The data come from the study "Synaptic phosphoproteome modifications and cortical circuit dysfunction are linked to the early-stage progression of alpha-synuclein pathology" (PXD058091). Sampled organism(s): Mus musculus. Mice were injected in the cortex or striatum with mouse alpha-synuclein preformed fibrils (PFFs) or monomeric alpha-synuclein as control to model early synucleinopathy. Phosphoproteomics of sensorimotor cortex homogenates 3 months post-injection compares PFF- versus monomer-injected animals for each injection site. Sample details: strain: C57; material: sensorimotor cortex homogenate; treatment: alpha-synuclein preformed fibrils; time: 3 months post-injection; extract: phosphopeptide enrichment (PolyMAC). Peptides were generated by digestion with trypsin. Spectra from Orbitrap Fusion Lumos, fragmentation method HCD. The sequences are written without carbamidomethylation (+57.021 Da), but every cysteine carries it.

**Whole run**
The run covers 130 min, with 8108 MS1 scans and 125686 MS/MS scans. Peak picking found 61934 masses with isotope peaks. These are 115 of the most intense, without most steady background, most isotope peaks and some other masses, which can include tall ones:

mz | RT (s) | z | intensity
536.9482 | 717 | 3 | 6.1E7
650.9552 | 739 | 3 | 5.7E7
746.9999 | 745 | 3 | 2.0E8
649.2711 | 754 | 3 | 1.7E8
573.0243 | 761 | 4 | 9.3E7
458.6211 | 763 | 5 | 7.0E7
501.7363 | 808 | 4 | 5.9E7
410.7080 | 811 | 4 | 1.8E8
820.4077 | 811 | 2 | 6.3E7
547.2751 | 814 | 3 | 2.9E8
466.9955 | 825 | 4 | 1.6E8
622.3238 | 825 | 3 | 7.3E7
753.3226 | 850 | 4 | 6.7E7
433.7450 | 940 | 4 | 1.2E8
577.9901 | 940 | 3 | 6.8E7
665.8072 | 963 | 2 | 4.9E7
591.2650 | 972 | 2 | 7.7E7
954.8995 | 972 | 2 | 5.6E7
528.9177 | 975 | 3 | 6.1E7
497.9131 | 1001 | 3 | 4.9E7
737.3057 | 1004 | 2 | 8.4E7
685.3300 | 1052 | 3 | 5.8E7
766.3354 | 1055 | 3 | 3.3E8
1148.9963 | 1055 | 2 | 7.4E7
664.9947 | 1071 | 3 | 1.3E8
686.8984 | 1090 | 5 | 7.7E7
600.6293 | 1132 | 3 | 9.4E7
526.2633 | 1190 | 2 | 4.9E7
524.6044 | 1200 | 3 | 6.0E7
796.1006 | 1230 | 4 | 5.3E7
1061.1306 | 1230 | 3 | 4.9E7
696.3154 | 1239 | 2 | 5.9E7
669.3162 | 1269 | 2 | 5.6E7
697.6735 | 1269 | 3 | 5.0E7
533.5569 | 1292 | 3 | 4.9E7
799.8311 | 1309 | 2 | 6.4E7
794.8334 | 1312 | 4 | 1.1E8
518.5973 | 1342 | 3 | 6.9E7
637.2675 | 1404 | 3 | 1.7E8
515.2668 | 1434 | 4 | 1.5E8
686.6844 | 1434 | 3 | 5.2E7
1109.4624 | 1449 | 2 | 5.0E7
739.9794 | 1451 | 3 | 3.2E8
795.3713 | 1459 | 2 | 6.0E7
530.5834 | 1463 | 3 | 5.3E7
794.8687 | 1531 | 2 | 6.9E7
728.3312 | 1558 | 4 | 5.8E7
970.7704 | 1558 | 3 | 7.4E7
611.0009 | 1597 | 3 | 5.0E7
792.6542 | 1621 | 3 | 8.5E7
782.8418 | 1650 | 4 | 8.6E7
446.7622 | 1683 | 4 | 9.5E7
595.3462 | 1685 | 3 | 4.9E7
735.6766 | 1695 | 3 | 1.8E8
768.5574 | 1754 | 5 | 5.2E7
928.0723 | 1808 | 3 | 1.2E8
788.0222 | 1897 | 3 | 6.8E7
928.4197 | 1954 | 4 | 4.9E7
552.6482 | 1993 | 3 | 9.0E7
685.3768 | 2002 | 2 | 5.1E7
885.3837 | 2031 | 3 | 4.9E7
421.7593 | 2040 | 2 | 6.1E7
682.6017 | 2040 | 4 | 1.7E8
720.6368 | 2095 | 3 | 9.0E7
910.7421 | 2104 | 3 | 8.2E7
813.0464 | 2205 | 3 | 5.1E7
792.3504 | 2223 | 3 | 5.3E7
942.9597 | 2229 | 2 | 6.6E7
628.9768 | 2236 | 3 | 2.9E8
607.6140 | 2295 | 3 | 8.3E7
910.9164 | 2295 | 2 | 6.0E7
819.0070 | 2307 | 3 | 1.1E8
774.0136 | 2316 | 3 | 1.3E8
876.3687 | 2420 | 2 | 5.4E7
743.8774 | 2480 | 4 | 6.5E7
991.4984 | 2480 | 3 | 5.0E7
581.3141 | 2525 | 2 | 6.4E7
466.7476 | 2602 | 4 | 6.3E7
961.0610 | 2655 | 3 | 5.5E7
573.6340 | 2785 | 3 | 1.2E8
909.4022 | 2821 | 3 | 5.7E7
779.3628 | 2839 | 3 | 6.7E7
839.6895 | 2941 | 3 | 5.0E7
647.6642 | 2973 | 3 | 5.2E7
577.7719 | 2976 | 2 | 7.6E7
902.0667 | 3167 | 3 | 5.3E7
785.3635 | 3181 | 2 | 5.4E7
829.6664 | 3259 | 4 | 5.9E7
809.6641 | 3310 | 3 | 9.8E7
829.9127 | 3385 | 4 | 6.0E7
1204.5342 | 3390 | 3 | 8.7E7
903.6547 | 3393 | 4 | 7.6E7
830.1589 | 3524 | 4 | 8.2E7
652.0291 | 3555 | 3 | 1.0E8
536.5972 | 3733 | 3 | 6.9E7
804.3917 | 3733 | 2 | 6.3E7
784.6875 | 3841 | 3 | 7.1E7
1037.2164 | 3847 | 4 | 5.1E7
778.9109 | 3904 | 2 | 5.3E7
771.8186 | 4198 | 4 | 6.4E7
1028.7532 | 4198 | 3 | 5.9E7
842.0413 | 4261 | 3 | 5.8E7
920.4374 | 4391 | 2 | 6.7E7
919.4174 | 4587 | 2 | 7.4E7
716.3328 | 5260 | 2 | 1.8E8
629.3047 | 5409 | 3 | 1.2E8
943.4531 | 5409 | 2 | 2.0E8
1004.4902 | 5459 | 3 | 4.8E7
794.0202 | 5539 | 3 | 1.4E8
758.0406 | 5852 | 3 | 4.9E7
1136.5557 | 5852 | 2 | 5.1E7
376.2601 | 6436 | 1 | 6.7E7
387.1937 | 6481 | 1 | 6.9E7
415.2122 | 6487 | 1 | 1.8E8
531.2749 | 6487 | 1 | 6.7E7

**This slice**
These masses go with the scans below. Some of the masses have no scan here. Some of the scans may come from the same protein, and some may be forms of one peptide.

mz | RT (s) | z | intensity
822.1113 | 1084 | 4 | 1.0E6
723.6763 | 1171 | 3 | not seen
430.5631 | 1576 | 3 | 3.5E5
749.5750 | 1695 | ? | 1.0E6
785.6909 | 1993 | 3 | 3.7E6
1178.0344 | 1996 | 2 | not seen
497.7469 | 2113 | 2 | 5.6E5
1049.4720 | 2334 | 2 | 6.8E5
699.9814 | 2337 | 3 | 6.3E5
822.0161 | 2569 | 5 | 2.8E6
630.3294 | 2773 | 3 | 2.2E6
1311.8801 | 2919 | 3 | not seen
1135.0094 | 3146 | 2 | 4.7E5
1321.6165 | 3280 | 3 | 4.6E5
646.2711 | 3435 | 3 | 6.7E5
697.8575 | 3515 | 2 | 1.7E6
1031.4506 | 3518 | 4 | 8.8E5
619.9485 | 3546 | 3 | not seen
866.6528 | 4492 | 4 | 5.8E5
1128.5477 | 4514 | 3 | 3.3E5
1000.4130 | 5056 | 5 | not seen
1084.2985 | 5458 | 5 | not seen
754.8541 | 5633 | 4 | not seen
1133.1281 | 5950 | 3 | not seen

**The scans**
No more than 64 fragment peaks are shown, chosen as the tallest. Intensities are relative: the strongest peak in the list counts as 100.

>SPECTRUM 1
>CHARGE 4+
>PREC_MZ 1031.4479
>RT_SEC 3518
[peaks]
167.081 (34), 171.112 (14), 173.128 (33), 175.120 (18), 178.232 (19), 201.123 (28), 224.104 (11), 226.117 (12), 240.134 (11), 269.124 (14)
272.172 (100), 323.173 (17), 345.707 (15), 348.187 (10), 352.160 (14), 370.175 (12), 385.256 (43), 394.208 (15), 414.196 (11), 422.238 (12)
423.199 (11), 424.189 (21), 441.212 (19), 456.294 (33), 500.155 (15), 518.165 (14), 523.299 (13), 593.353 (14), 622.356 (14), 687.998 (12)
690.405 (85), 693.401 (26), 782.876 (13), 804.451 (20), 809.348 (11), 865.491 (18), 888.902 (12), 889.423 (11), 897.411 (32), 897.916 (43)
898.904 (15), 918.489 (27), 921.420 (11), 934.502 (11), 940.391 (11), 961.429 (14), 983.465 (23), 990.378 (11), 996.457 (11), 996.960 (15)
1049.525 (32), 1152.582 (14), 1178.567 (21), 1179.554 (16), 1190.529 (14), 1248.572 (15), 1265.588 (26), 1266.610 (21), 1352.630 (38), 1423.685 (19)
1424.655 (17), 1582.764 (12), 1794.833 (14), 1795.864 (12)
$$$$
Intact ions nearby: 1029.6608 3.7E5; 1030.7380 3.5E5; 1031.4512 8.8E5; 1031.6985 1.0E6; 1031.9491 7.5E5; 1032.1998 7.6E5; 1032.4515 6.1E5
Proposed peptides: {"TVVGPS[+79.9663]VAPGNTAPS[+79.9663]PS[+79.9663]SPTSPTPDGTASSEMNNPHAIPR": "15%", "TVVGPSVAPGNT[+79.9663]APS[+79.9663]PSS[+79.9663]PTSPTPDGTASSEMNNPHAIPR": "15%", "TVVGPSVAPGNT[+79.9663]APS[+79.9663]PSSPTS[+79.9663]PTPDGTASSEMNNPHAIPR": "10%", "TVVGPS[+79.9663]VAPGNT[+79.9663]APS[+79.9663]PSSPTSPTPDGTASSEMNNPHAIPR": "10%"}
Same sequence; the site is what is uncertain.
Source protein: Protein numb homolog (Numb, Q9QZS3), if the peptide is right
Identified fragments for the first candidate: 171.11 int(VA); 173.13 a2; 175.12 y1; 201.12 b2; 226.12 int(APG); 269.12 int(PGN); 272.17 y2; 345.71 y6(2+); 370.18 int(PGNT); 385.26 y3; 394.21 y7-17(2+); 441.21 int(PGNTA); 456.29 y4; 593.35 y5; 622.36 b7-98; 690.41 y6; 693.40 b8-98; 782.88 y15-17(2+); 804.45 y7; 888.90 y17-17(2+); 897.41 y17(2+); 897.92 y17(2+) 13C; 918.49 y8; 996.46 y19(2+); 996.96 y19(2+) 13C; 1049.53 y9; 1178.57 y10; 1248.57 y11-17; 1265.59 y11; 1352.63 y12; 1423.69 y13

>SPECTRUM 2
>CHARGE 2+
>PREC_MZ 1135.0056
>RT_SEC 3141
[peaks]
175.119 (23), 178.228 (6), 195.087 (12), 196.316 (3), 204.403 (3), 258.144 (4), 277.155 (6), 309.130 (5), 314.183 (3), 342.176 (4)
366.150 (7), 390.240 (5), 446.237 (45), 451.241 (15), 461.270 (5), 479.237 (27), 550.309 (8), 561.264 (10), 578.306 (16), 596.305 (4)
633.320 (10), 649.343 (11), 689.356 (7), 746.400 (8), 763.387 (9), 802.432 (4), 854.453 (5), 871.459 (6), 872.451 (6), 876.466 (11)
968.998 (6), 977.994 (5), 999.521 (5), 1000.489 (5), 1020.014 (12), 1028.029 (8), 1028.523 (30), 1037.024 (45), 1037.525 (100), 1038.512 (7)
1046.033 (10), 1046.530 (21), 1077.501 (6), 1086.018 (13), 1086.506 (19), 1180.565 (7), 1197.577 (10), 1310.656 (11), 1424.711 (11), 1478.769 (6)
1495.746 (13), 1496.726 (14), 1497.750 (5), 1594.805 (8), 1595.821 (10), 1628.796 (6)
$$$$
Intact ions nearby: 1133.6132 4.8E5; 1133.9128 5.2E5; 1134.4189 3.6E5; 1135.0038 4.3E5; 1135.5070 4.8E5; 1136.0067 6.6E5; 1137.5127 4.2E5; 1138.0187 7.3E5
Proposed peptides: {"HGGGGIVANLS[+79.9663]EQS[+79.9663]LKDGVDR": "99%"}
Source protein: Protein phosphatase 1 regulatory subunit 7 (Ppp1r7, Q3UM45)
Identified fragments: 175.12 y1; 195.09 b2; 309.13 b4; 366.15 b5; 446.24 y4; 451.24 a6; 479.24 b6; 550.31 a7; 561.26 y5; 578.31 b7; 649.34 b8; 689.36 y6; 763.39 b9; 802.43 y7; 871.46 y8-98; 876.47 b10; 999.52 y9-98; 1086.02 precursor-98(2+)

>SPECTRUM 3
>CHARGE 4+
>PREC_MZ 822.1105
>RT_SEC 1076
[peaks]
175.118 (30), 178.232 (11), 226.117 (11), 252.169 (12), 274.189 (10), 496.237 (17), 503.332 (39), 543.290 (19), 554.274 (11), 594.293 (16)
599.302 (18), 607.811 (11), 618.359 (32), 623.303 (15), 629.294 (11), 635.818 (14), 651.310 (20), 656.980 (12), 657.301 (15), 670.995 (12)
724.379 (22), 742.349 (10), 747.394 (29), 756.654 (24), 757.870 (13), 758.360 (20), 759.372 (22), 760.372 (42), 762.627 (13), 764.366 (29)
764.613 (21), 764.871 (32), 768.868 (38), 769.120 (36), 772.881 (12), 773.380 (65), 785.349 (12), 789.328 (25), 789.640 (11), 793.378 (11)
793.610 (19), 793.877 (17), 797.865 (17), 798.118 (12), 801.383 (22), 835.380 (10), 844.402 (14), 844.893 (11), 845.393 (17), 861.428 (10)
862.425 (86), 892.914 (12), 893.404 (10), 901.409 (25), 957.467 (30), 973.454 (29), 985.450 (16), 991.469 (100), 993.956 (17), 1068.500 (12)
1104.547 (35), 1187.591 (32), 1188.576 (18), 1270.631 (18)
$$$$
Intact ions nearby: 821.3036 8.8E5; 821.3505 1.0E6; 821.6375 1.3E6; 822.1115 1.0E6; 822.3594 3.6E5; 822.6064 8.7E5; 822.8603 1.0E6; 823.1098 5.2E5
Proposed peptides: no reliable match

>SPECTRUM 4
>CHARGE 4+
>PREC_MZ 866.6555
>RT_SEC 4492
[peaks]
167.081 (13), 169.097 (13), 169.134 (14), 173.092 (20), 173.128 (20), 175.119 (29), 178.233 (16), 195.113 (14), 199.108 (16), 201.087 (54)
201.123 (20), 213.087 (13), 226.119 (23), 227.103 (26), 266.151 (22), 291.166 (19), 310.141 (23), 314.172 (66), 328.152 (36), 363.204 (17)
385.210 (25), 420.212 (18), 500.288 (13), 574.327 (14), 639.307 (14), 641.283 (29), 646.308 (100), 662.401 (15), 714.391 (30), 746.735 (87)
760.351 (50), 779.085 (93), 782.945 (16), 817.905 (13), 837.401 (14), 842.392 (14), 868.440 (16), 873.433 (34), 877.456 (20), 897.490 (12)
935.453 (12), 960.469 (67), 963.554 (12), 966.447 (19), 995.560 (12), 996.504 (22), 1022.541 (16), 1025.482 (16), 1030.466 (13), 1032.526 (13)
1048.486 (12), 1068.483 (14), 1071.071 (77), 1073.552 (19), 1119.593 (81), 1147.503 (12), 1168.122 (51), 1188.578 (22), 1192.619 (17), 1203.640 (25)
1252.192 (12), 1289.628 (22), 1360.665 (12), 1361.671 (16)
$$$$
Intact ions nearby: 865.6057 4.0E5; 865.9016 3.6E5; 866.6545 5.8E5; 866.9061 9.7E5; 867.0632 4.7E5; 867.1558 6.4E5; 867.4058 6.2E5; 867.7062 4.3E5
Proposed peptides: {"AELAPETTET[+79.9663]PVETPETVQATDLSLNPEEGSK": "35%", "AELAPETTETPVET[+79.9663]PETVQATDLSLNPEEGSK": "25%", "AELAPETT[+79.9663]ETPVETPETVQATDLSLNPEEGSK": "10%", "AELAPET[+79.9663]TETPVETPETVQATDLSLNPEEGSK": "10%"}
Same sequence; the site is what is uncertain.
Source protein: Proline-rich transmembrane protein 2 (Prrt2, E9PUL5), if the peptide is right
Identified fragments for the first candidate: 173.09 a2; 201.09 b2; 291.17 y3; 310.14 int(PET-18); 314.17 b3; 328.15 int(PET); 385.21 b4; 420.21 y4; 646.31 y6; 760.35 y7; 873.43 y8; 960.47 y9; 1025.48 b10-98; 1073.55 y10; 1188.58 y11; 1289.63 y12; 1360.67 y13; 1361.67 y13 13C

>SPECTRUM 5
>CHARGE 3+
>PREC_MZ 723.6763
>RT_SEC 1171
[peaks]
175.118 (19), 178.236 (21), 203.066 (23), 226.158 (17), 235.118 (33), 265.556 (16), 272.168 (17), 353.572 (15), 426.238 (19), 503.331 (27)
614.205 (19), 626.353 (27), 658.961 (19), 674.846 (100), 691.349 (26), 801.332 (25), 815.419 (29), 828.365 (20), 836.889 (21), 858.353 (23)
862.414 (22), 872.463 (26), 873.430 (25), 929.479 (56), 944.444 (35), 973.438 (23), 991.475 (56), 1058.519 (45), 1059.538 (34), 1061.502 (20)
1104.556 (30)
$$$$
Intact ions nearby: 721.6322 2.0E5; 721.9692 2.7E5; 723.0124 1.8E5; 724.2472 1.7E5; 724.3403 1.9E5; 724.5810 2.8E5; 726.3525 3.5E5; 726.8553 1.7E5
Proposed peptides: {"HPS[+79.9663]SQLAGPGVEGGEGTQKPR": "50%", "HPSS[+79.9663]QLAGPGVEGGEGTQKPR": "40%"}
Same sequence; the site is what is uncertain.
Source protein: Proline-rich transmembrane protein 2 (Prrt2, E9PUL5)
Identified fragments for the first candidate: 175.12 y1; 235.12 b2; 272.17 y2; 801.33 b7; 858.35 b8; 872.46 y8; 929.48 y9; 1058.52 y10

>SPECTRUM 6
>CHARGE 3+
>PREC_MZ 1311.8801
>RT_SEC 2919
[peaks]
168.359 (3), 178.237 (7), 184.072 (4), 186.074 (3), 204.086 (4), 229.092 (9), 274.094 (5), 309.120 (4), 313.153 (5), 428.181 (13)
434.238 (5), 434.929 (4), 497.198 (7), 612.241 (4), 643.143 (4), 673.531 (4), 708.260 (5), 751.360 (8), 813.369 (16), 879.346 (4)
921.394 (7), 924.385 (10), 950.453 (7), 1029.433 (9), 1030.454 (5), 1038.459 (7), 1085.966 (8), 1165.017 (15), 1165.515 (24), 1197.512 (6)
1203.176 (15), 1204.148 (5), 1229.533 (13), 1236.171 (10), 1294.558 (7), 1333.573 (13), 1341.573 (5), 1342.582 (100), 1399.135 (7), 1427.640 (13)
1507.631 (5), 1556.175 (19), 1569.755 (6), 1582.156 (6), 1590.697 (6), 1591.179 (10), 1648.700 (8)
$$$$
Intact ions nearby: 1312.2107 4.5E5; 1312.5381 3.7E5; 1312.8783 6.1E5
Proposed peptides: {"NNPSQDS[+79.9663]PCGLPEEGTLSETDRETCEQASTESATR": "85%"}
Source protein: DDB1- and CUL4-associated factor 6 (Dcaf6, Q9DC22)
Identified fragments: 229.09 b2; 309.12 b3-17; 428.18 int(PSQD); 434.24 y4; 751.36 y7; 813.37 y14(2+); 921.39 y16(2+); 950.45 y9; 1029.43 y18(2+); 1085.97 y19(2+); 1165.02 y21(2+); 1165.52 y21(2+) 13C; 1229.53 y22(2+); 1333.57 y24-18(2+); 1342.58 y24(2+); 1399.14 y25(2+); 1427.64 y26(2+); 1507.63 y27(2+); 1556.18 y28(2+); 1590.70 y29-98(2+)

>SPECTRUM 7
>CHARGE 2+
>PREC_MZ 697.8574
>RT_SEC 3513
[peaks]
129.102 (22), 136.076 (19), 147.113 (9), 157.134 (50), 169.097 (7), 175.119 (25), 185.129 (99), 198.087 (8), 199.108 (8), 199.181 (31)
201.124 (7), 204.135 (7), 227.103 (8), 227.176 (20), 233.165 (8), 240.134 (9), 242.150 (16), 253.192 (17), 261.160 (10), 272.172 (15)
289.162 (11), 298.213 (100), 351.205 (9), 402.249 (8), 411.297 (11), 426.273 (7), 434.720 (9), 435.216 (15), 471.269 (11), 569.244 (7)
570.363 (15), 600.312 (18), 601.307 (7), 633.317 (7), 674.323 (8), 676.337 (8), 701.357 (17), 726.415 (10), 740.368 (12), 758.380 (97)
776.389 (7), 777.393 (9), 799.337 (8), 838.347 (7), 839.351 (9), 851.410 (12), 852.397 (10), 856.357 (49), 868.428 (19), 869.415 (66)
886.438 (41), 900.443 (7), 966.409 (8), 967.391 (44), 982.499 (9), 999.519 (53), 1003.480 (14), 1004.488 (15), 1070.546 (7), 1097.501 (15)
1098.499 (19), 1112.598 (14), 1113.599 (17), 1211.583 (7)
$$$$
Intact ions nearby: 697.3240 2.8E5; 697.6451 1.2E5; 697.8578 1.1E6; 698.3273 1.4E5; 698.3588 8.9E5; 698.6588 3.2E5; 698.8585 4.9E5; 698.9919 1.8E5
Proposed peptides: {"ALLLQGTES[+79.9663]LNR": "99%"}
Source protein: Vesicle transport through interaction with t-SNAREs homolog 1B (Vti1b, O88384)
Identified fragments: 157.13 a2; 175.12 y1; 185.13 b2; 199.18 int(LL-28); 227.18 int(LL); 242.15 int(LQ); 289.16 y2; 298.21 b3; 402.25 y3; 411.30 b4; 471.27 y4-98; 569.24 y4; 600.31 y5-98; 701.36 y6-98; 758.38 y7-98; 799.34 y6; 838.35 y7-18; 856.36 y7; 886.44 y8-98; 966.41 y8-18; 967.39 y8-17; 999.52 y9-98; 1097.50 y9; 1098.50 y9 13C; 1112.60 y10-98; 1113.60 y10-98 13C

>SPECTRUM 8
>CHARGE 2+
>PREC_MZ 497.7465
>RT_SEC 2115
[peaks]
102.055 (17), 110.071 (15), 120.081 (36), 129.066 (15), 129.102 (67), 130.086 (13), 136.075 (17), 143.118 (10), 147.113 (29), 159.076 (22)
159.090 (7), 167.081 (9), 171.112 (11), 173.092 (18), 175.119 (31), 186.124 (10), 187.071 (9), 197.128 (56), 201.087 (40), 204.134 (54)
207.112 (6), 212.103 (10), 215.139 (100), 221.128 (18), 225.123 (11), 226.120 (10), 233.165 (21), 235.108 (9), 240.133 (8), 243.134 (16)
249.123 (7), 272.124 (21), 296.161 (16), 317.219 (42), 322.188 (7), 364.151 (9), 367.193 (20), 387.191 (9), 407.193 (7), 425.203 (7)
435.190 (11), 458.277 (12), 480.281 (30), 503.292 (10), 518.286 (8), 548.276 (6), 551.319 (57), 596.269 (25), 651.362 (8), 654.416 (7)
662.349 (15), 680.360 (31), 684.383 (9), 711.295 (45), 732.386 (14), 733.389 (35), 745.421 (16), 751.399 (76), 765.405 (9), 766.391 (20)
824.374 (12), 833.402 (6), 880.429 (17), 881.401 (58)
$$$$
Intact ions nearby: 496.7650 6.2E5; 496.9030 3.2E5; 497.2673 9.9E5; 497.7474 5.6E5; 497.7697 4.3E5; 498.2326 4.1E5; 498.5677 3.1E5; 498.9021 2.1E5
Proposed peptides: {"LGLDYEER": "90%"}
Source protein: Prohibitin-2 (Phb2, O35129)
Identified fragments: 102.06 imm(E); 136.08 imm(Y); 143.12 a2; 171.11 b2; 175.12 y1; 596.27 y4; 711.30 y5; 824.37 y6; 881.40 y7
Probably mixed in: EIAEAYLGK (2+, m/z 497.27): 147.11 y1; 204.13 y2; 243.13 b2; 317.22 y3; 480.28 y4; 551.32 y5; 680.36 y6; 751.40 y7

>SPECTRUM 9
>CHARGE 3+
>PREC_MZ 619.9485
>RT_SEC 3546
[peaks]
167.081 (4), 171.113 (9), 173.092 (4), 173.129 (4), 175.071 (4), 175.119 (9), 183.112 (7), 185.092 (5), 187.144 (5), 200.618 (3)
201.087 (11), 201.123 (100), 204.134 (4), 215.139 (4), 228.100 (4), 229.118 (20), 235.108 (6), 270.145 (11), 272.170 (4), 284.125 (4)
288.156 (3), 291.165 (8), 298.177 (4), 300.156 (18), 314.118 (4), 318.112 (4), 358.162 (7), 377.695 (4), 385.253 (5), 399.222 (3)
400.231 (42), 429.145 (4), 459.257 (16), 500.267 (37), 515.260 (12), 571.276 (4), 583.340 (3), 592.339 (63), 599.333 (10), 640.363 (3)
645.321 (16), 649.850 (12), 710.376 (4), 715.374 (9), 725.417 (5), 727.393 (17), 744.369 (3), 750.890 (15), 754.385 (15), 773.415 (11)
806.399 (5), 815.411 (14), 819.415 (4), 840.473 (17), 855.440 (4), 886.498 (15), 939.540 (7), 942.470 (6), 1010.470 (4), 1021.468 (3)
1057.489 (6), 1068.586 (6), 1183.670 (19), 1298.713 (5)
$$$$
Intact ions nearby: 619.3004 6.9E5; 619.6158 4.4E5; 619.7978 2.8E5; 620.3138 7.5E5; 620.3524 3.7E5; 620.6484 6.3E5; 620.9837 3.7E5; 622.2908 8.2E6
Proposed peptides: {"SSLAETLDSTGS[+79.9663]LDPQR at M+1": "80%", "SSLAETLDS[+79.9663]TGSLDPQR at M+1": "5%", "SSLAETLDST[+79.9663]GSLDPQR at M+1": "5%"}
Same sequence; the site is what is uncertain.
Source protein: Solute carrier family 23 member 2 (Slc23a2, Q9EPR4)
Identified fragments for the first candidate: 175.07 b2; 175.12 y1; 200.62 y3(2+); 270.15 b3-18; 288.16 b3; 377.70 y7-98(2+); 400.23 y3; 515.26 y4; 571.28 b6-18; 754.39 y7-98; 855.44 y8-98; 942.47 y9-98; 1057.49 y10-98

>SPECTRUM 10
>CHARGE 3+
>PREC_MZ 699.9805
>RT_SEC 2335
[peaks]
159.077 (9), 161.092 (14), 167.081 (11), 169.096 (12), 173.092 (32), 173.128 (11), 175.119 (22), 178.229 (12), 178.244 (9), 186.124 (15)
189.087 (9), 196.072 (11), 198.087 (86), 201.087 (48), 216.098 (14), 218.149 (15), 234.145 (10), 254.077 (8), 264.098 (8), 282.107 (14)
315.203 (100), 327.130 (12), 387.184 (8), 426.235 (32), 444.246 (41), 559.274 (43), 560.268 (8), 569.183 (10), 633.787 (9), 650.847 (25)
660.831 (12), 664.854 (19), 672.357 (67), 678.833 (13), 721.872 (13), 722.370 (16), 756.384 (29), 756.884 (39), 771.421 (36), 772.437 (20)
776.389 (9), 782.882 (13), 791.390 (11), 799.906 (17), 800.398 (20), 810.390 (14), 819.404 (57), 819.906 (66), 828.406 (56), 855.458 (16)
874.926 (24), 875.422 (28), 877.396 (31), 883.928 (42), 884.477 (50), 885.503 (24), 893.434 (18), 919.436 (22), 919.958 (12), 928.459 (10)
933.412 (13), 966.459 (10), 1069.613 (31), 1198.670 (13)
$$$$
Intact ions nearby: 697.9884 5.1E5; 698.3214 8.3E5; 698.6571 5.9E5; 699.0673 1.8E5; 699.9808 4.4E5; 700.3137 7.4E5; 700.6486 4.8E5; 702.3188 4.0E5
Proposed peptides: {"GSAEGSS[+79.9663]DEEGKLVIDEPAK": "90%", "GSAEGS[+79.9663]SDEEGKLVIDEPAK": "5%"}
Same sequence; the site is what is uncertain.
Source protein: Hepatoma-derived growth factor (Hdgf, P51859)
Identified fragments for the first candidate: 159.08 int(SA); 169.10 int(PA); 173.09 int(AE-28); 186.12 int(GK); 198.09 b3-18; 201.09 int(AE); 216.10 b3; 218.15 y2; 315.20 y3; 327.13 b4-18; 426.24 y4-18; 444.25 y4; 559.27 y5; 672.36 y6; 721.87 y13(2+); 722.37 y13(2+) 13C; 756.38 y14-98(2+); 756.88 y14-98(2+) 13C; 771.42 y7; 799.91 y15-98(2+); 828.41 y16-98(2+); 877.40 y16(2+); 928.46 y18-98(2+); 933.41 y17-17(2+); 1069.61 y10; 1198.67 y11

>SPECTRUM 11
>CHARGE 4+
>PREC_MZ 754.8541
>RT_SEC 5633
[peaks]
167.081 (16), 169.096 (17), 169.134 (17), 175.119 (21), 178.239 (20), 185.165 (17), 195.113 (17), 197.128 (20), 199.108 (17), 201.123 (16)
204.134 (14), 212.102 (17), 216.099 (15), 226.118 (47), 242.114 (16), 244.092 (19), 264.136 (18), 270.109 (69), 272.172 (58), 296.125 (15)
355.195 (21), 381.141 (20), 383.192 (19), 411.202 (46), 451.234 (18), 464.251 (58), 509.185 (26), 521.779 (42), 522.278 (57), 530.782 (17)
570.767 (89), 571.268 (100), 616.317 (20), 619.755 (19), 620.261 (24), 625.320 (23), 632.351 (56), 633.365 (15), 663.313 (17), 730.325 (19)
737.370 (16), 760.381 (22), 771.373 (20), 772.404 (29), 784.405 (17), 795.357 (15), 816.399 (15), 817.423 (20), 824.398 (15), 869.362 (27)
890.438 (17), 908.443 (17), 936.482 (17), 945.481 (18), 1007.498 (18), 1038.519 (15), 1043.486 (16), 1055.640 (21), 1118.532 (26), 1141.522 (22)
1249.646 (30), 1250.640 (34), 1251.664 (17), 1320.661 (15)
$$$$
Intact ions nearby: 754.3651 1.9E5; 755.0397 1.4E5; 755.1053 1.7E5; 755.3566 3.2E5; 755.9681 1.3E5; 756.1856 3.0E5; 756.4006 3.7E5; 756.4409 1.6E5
Proposed peptides: {"GIKDDEHIVLEPGDLFPPFS[+79.9663]PPPS[+79.9663]PR": "90%"}
Source protein: Transmembrane protein 94 (Tmem94, Q7TSH8)
Identified fragments: 175.12 y1; 199.11 b4-17(2+); 270.11 int(PGD); 272.17 y2; 383.19 int(PGDL); 570.77 y10-98(2+); 571.27 y10-98(2+) 13C; 616.32 b11-18(2+); 619.76 y10(2+); 620.26 y10(2+) 13C; 625.32 b11(2+); 632.35 y6-98; 730.33 y6; 795.36 b7; 890.44 b8-18; 908.44 b8; 1007.50 b9; 1043.49 y9-98; 1249.65 b11; 1250.64 b11 13C

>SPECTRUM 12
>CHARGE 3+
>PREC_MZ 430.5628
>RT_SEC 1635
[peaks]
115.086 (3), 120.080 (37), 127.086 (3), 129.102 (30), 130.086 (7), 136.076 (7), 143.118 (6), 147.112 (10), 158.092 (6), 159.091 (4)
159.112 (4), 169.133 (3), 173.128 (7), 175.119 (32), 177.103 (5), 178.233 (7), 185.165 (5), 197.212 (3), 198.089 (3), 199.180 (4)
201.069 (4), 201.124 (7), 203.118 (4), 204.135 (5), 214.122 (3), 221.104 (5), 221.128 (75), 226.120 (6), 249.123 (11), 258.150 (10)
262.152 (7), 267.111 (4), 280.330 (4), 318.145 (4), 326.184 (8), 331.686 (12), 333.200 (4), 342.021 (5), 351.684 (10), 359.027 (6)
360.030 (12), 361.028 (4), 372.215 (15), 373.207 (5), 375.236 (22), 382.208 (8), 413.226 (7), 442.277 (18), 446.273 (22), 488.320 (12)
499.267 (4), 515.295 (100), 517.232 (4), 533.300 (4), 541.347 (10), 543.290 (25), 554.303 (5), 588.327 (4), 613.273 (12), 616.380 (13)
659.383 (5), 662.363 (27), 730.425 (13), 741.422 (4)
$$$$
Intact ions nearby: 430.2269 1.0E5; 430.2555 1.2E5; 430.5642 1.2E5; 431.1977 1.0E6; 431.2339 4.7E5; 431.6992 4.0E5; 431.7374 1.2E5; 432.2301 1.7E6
Proposed peptides: none found

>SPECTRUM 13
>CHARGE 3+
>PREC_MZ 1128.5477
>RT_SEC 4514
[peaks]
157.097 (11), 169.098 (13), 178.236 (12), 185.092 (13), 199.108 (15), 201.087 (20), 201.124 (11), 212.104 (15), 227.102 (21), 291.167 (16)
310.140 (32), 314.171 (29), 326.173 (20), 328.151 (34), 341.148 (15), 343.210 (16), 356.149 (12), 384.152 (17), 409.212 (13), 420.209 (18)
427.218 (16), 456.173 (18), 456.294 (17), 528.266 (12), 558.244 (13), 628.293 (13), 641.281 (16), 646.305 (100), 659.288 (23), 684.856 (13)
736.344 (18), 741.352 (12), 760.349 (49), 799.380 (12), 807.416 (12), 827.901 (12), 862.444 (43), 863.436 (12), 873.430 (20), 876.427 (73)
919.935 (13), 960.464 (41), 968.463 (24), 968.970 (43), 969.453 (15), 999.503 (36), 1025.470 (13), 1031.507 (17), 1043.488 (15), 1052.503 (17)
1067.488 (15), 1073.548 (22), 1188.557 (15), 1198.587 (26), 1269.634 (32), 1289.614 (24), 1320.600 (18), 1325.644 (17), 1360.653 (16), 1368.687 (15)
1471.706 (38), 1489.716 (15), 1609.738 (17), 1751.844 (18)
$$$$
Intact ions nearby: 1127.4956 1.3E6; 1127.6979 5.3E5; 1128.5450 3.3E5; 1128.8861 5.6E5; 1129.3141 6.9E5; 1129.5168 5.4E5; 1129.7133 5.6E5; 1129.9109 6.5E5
Proposed peptides: {"AELAPETTETPVETPETVQATDLSLNPEEGSK": "90%"}
Source protein: Proline-rich transmembrane protein 2 (Prrt2, E9PUL5)
Identified fragments: 201.09 b2; 291.17 y3; 310.14 int(PET-18); 314.17 b3; 326.17 int(PVE); 328.15 int(PET); 341.15 int(NPE); 420.21 y4; 427.22 int(ETPV); 528.27 y10-18(2+); 558.24 int(PETTE); 628.29 y6-18; 646.31 y6; 659.29 int(PETTET); 736.34 y14-17(2+); 760.35 y7; 873.43 y8; 960.46 y9; 1025.47 b10-18; 1043.49 b10; 1073.55 y10; 1289.61 y12; 1360.65 y13; 1471.71 y14-17

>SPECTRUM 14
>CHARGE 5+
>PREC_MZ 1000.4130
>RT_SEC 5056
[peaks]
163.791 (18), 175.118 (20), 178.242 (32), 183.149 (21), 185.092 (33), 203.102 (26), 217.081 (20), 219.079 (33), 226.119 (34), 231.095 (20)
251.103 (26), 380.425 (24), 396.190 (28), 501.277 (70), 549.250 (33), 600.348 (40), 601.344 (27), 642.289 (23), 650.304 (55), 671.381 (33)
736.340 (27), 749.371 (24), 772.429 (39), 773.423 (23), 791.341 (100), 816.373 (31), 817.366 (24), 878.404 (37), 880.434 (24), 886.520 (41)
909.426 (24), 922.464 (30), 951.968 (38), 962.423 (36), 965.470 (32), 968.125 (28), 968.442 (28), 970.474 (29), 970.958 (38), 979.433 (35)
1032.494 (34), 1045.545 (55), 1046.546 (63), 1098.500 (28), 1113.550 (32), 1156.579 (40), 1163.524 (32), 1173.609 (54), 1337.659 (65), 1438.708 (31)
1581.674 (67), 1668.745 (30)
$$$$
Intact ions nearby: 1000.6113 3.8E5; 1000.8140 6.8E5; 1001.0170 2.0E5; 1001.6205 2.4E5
Proposed peptides: no peptide assigned

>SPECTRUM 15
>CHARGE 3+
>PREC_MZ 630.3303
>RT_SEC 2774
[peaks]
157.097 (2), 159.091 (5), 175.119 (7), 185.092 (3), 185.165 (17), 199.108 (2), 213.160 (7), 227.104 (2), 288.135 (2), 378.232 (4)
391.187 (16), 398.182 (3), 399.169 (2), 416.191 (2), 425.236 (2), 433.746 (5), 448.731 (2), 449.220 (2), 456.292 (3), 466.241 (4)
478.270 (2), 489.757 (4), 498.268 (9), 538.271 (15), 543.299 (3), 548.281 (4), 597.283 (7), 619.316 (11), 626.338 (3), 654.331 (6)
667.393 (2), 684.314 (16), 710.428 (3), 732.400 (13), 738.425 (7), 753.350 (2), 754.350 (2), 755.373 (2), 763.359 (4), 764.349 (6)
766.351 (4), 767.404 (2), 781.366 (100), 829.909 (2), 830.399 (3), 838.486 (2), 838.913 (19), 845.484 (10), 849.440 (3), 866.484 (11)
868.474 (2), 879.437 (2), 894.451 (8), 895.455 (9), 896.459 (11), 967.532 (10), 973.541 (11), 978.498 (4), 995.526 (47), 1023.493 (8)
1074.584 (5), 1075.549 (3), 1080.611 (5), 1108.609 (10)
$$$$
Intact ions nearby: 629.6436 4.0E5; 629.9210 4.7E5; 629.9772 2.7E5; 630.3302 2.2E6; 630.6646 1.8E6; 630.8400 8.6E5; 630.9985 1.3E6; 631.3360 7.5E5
Proposed peptides: {"VLSRPNAQELPSMYQR": "99%"}
Source protein: Prohibitin-2 (Phb2, O35129)
Identified fragments: 157.10 int(PS-28); 175.12 y1; 185.09 int(PS); 185.17 a2; 213.16 b2; 391.19 y6(2+); 425.24 b8-17(2+); 433.75 b8(2+); 456.29 b4; 466.24 y3; 489.76 b9-17(2+); 498.27 b9(2+); 597.28 y4; 667.39 b6; 684.31 y5; 710.43 a7; 738.43 b7; 763.36 y6-18; 781.37 y6; 829.91 y14-18(2+); 830.40 y14-17(2+); 838.49 a8; 838.91 y14(2+); 866.48 b8; 894.45 y7; 895.46 y15(2+); 967.53 a9; 978.50 b9-17; 995.53 b9; 1023.49 y8; 1080.61 a10; 1108.61 b10
Probably mixed in: WTQLLANSATR (2+, m/z 630.84): 288.14 b2; 416.19 b3; 548.28 y5; 619.32 y6; 732.40 y7; 845.48 y8; 973.54 y9; 1074.58 y10

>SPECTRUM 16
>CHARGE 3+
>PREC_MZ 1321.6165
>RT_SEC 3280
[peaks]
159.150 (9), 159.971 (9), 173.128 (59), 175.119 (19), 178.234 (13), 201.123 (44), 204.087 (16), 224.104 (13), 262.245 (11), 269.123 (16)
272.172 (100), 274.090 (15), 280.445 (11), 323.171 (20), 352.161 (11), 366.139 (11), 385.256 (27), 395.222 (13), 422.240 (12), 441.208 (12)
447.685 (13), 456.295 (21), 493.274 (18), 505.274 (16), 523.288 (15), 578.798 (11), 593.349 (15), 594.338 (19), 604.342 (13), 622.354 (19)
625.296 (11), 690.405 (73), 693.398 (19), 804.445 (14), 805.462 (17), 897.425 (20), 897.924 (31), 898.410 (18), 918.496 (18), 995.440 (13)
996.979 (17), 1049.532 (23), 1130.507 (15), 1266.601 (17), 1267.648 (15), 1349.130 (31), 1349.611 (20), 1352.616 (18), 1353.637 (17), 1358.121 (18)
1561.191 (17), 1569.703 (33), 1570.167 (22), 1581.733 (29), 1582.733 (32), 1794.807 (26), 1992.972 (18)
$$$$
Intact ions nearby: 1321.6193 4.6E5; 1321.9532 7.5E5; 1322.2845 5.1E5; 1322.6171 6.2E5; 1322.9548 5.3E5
Proposed peptides: {"TVVGPSVAPGNTAPSPSSPTS[+79.9663]PTPDGTASSEMNNPHAIPR": "20%", "TVVGPSVAPGNTAPS[+79.9663]PSSPTSPTPDGTASSEMNNPHAIPR": "20%", "TVVGPSVAPGNTAPSPSS[+79.9663]PTSPTPDGTASSEMNNPHAIPR": "15%", "TVVGPSVAPGNTAPSPSSPTSPT[+79.9663]PDGTASSEMNNPHAIPR": "10%"}
Same sequence; the site is what is uncertain.
Source protein: Protein numb homolog (Numb, Q9QZS3), if the peptide is right
Identified fragments for the first candidate: 173.13 a2; 175.12 y1; 201.12 b2; 269.12 int(PGN); 272.17 y2; 385.26 y3; 441.21 int(PGNTA); 456.30 y4; 523.29 b6-18; 593.35 y5; 622.35 b7-18; 690.41 y6; 693.40 b8-18; 804.45 y7; 897.43 y17(2+); 897.92 y17(2+) 13C; 918.50 y8; 1049.53 y9; 1130.51 y21(2+); 1352.62 y12; 1569.70 y31-17(2+); 1581.73 y15; 1582.73 y15 13C; 1794.81 y36-18(2+)

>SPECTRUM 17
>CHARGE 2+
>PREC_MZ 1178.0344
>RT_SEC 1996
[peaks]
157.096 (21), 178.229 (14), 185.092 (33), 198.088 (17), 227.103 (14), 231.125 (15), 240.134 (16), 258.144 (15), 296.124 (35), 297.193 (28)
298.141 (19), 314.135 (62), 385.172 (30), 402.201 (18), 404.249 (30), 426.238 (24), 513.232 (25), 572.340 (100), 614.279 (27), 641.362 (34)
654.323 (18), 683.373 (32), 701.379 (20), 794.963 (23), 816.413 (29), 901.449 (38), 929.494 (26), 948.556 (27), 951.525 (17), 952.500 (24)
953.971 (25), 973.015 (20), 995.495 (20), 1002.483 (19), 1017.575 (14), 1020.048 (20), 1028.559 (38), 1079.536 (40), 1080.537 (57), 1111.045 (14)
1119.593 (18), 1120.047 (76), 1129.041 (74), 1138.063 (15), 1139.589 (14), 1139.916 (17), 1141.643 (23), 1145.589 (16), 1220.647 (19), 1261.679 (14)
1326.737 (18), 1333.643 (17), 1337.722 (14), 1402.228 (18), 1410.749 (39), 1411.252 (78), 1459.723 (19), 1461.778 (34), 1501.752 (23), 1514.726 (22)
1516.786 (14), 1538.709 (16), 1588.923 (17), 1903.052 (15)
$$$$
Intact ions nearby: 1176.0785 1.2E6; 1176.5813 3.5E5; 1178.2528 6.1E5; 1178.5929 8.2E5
Proposed peptides: {"GSAEGSS[+79.9663]DEEGKLVIDEPAKEK": "45%", "GS[+79.9663]AEGSSDEEGKLVIDEPAKEK": "25%", "GSAEGS[+79.9663]SDEEGKLVIDEPAKEK": "20%"}
Same sequence; the site is what is uncertain.
Source protein: Hepatoma-derived growth factor (Hdgf, P51859)
Identified fragments for the first candidate: 198.09 b3-18; 258.14 y2-18; 297.19 int(PAK); 298.14 int(EPA); 404.25 y3; 572.34 y5; 683.37 y6-18; 701.38 y6; 816.41 y7; 929.49 y8; 1028.56 y9; 1129.04 precursor-98(2+); 1141.64 y10

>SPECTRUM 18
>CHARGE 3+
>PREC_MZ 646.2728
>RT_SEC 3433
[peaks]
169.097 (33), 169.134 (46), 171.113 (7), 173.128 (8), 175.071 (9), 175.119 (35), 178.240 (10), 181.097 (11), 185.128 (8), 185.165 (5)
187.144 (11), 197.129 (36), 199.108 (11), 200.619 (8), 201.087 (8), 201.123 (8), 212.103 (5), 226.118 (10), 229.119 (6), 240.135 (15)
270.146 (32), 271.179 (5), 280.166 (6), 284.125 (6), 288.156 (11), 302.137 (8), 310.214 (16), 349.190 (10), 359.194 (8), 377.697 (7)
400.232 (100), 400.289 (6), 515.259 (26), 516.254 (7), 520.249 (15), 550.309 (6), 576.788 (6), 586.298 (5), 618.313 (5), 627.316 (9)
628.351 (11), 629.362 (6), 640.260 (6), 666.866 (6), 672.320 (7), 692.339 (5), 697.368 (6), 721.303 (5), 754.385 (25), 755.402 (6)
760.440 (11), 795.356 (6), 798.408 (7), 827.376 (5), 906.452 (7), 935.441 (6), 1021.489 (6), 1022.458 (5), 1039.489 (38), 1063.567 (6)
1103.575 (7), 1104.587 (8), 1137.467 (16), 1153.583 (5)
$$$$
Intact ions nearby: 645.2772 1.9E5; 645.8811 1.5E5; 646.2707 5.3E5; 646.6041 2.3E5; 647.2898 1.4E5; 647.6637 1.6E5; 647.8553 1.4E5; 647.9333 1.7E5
Proposed peptides: {"SSLAETLDS[+79.9663]TGS[+79.9663]LDPQR": "75%", "SSLAETLDST[+79.9663]GS[+79.9663]LDPQR": "20%"}
Same sequence; the site is what is uncertain.
Source protein: Solute carrier family 23 member 2 (Slc23a2, Q9EPR4)
Identified fragments for the first candidate: 175.07 b2; 175.12 y1; 200.62 y3(2+); 270.15 b3-18; 284.13 int(AET-18); 288.16 b3; 302.14 int(AET); 349.19 y6-98(2+); 359.19 b4; 377.70 y7-98(2+); 400.23 y3; 515.26 y4; 628.35 y5; 640.26 precursor-18(3+); 697.37 y6-98; 754.39 y7-98; 1137.47 y10-98

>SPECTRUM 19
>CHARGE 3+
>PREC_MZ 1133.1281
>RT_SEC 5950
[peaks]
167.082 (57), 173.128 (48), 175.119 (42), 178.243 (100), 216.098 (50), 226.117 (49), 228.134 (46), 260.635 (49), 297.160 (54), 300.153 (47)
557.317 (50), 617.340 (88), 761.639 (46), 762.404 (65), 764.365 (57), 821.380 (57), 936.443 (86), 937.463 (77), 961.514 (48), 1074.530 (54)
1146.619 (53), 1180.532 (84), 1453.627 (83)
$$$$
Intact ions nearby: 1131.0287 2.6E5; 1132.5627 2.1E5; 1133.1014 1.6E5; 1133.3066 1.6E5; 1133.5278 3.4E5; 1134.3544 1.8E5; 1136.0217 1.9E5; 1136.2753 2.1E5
Proposed peptides: unknown

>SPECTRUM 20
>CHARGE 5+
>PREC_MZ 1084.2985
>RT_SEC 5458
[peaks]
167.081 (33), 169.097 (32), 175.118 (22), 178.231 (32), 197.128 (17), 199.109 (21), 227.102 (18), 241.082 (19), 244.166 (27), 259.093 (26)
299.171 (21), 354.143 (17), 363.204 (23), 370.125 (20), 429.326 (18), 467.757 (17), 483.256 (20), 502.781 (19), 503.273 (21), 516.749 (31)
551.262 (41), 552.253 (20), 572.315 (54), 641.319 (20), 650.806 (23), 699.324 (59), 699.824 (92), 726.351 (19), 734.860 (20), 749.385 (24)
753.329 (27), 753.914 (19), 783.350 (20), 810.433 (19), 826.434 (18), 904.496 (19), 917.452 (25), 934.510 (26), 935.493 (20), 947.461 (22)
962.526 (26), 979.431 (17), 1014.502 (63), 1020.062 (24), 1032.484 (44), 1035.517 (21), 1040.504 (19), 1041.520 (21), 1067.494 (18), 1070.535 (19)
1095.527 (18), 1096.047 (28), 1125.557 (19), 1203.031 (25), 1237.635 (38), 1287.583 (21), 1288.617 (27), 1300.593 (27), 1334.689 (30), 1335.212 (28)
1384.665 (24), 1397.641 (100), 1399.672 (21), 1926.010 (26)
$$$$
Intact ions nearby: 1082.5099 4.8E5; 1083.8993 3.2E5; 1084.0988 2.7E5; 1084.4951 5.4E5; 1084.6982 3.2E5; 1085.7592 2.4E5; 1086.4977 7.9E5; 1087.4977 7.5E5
Proposed peptides: no reliable match

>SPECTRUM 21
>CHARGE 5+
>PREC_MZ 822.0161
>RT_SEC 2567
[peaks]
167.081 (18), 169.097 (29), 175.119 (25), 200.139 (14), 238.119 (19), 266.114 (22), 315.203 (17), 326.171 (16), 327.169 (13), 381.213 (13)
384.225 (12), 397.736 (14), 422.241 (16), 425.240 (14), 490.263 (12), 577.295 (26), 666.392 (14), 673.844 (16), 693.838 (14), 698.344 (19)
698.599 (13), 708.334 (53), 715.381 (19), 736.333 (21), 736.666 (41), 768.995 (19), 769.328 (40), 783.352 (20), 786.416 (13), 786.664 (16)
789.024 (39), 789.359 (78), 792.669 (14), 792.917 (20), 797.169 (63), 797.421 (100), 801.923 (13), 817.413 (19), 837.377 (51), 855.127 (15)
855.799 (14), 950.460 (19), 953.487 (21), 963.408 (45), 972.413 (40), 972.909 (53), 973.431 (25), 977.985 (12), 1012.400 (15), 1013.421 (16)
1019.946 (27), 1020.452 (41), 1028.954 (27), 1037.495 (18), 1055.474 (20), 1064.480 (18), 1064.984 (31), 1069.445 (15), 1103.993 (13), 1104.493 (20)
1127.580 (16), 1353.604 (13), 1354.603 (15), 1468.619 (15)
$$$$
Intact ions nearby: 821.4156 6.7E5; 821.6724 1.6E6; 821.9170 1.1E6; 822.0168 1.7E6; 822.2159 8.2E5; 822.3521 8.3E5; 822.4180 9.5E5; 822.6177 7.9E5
Proposed peptides: no confident match

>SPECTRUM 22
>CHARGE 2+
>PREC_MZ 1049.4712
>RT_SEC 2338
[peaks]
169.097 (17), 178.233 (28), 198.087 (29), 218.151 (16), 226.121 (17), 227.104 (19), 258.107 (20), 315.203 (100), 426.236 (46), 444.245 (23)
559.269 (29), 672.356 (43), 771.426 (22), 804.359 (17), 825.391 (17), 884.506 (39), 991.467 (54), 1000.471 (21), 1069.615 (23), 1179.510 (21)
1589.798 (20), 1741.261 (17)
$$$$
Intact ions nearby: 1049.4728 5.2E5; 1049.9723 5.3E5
Proposed peptides: {"GSAEGSS[+79.9663]DEEGKLVIDEPAK": "40%", "GSAEGS[+79.9663]SDEEGKLVIDEPAK": "25%", "GS[+79.9663]AEGSSDEEGKLVIDEPAK": "25%"}
Same sequence; the site is what is uncertain.
Source protein: Hepatoma-derived growth factor (Hdgf, P51859)
Identified fragments for the first candidate: 169.10 int(PA); 198.09 b3-18; 218.15 y2; 227.10 int(EP); 258.11 int(AEG); 315.20 y3; 426.24 y4-18; 444.25 y4; 559.27 y5; 672.36 y6; 771.43 y7; 884.51 y8; 1000.47 precursor-98(2+); 1069.62 y10

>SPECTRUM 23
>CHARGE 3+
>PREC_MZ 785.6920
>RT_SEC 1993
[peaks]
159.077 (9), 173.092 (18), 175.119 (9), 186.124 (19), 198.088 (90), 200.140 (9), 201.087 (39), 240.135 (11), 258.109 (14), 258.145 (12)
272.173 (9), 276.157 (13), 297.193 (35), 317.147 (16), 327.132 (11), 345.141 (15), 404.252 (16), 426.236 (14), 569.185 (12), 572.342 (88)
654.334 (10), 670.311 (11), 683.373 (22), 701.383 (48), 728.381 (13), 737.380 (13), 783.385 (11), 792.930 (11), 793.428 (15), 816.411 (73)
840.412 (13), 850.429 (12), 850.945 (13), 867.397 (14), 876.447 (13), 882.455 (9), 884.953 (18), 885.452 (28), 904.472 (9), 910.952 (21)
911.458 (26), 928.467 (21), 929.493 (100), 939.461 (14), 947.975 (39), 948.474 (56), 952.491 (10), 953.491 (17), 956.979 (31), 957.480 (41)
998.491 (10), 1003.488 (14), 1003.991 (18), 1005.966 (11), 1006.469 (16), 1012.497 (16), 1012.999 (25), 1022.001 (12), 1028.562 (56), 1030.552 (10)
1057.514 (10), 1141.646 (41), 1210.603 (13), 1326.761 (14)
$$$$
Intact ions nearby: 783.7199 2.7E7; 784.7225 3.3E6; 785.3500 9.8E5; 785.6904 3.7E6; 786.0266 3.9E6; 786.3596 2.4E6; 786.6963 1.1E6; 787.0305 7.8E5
Relative to scan 10, the neutral mass is about 257.13 Da heavier. Moved by the same mass: scan 10's y3 to 572.34 (y5 here), y4 to 701.38 (y6 here), y5 to 816.41 (y7 here), y6 to 929.49 (y8 here), y7 to 1028.56 (y9 here).
Proposed peptides: {"GSAEGSS[+79.9663]DEEGKLVIDEPAKEK": "90%", "GSAEGS[+79.9663]SDEEGKLVIDEPAKEK": "10%"}
Same sequence; the site is what is uncertain.
Source protein: Hepatoma-derived growth factor (Hdgf, P51859)
Identified fragments for the first candidate: 159.08 int(SA); 173.09 int(AE-28); 186.12 int(GK); 198.09 b3-18; 200.14 int(AK); 201.09 int(AE); 258.11 int(AEG); 258.15 y2-18; 276.16 y2; 297.19 int(PAK); 317.15 a4; 327.13 b4-18; 345.14 b4; 404.25 y3; 426.24 int(EPAK); 572.34 y5; 683.37 y6-18; 701.38 y6; 792.93 y14(2+); 793.43 y14(2+) 13C; 816.41 y7; 884.95 y16-98(2+); 885.45 y16-98(2+) 13C; 928.47 y17-98(2+); 929.49 y8; 956.98 y18-98(2+); 957.48 y18-98(2+) 13C; 1005.97 y18(2+); 1006.47 y18(2+) 13C; 1028.56 y9; 1141.65 y10; 1326.76 y12

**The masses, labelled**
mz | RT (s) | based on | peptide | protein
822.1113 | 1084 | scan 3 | not assigned | -
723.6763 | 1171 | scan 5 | HPS[+79.9663]SQLAGPGVEGGEGTQKPR (site uncertain) | Prrt2
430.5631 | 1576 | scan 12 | not assigned | -
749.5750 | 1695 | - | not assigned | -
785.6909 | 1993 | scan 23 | GSAEGSS[+79.9663]DEEGKLVIDEPAKEK (site uncertain) | Hdgf
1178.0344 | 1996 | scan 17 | GSAEGSS[+79.9663]DEEGKLVIDEPAKEK (site uncertain) | Hdgf
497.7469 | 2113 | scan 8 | LGLDYEER | Phb2
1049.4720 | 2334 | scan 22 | GSAEGSS[+79.9663]DEEGKLVIDEPAK (site uncertain) | Hdgf
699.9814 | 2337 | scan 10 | GSAEGSS[+79.9663]DEEGKLVIDEPAK (site uncertain) | Hdgf
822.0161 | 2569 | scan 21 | not assigned | -
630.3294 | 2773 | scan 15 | VLSRPNAQELPSMYQR | Phb2
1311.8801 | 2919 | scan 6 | NNPSQDS[+79.9663]PCGLPEEGTLSETDRETCEQASTESATR | Dcaf6
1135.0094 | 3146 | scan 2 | HGGGGIVANLS[+79.9663]EQS[+79.9663]LKDGVDR | Ppp1r7
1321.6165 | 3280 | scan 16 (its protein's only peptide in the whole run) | TVVGPSVAPGNTAPSPSSPTS[+79.9663]PTPDGTASSEMNNPHAIPR (only a guess) | Numb, if the peptide is right (rests on one peptide)
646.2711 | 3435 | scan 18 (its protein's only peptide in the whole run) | SSLAETLDS[+79.9663]TGS[+79.9663]LDPQR (site uncertain) | Slc23a2 (rests on one peptide)
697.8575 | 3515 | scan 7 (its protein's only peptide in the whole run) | ALLLQGTES[+79.9663]LNR | Vti1b (rests on one peptide)
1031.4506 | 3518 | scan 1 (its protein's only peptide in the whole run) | TVVGPS[+79.9663]VAPGNTAPS[+79.9663]PS[+79.9663]SPTSPTPDGTASSEMNNPHAIPR (only a guess) | Numb, if the peptide is right (rests on one peptide)
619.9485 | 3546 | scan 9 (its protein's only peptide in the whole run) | SSLAETLDSTGS[+79.9663]LDPQR at M+1 (site uncertain) | Slc23a2 (rests on one peptide)
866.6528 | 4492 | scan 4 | AELAPETTET[+79.9663]PVETPETVQATDLSLNPEEGSK (only a guess) | Prrt2, if the peptide is right
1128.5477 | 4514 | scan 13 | AELAPETTETPVETPETVQATDLSLNPEEGSK | Prrt2
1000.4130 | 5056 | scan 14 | not assigned | -
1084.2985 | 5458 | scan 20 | not assigned | -
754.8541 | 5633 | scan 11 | GIKDDEHIVLEPGDLFPPFS[+79.9663]PPPS[+79.9663]PR | Tmem94
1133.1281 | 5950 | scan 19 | not assigned | -

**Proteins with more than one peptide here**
- Scans 5 and 13: 2 peptides of Proline-rich transmembrane protein 2 (Prrt2, E9PUL5). These scans cover residues 65-96 and 252-272 of its 346 residues. Scan 4 may belong here too.
- Scans 8 and 15: 2 peptides of Prohibitin-2 (Phb2, O35129). These scans cover residues 108-131 of its 299 residues.
- Scans 10, 17, 22 and 23: 2 peptides of Hepatoma-derived growth factor (Hdgf, P51859). These scans cover residues 127-148 of its 237 residues.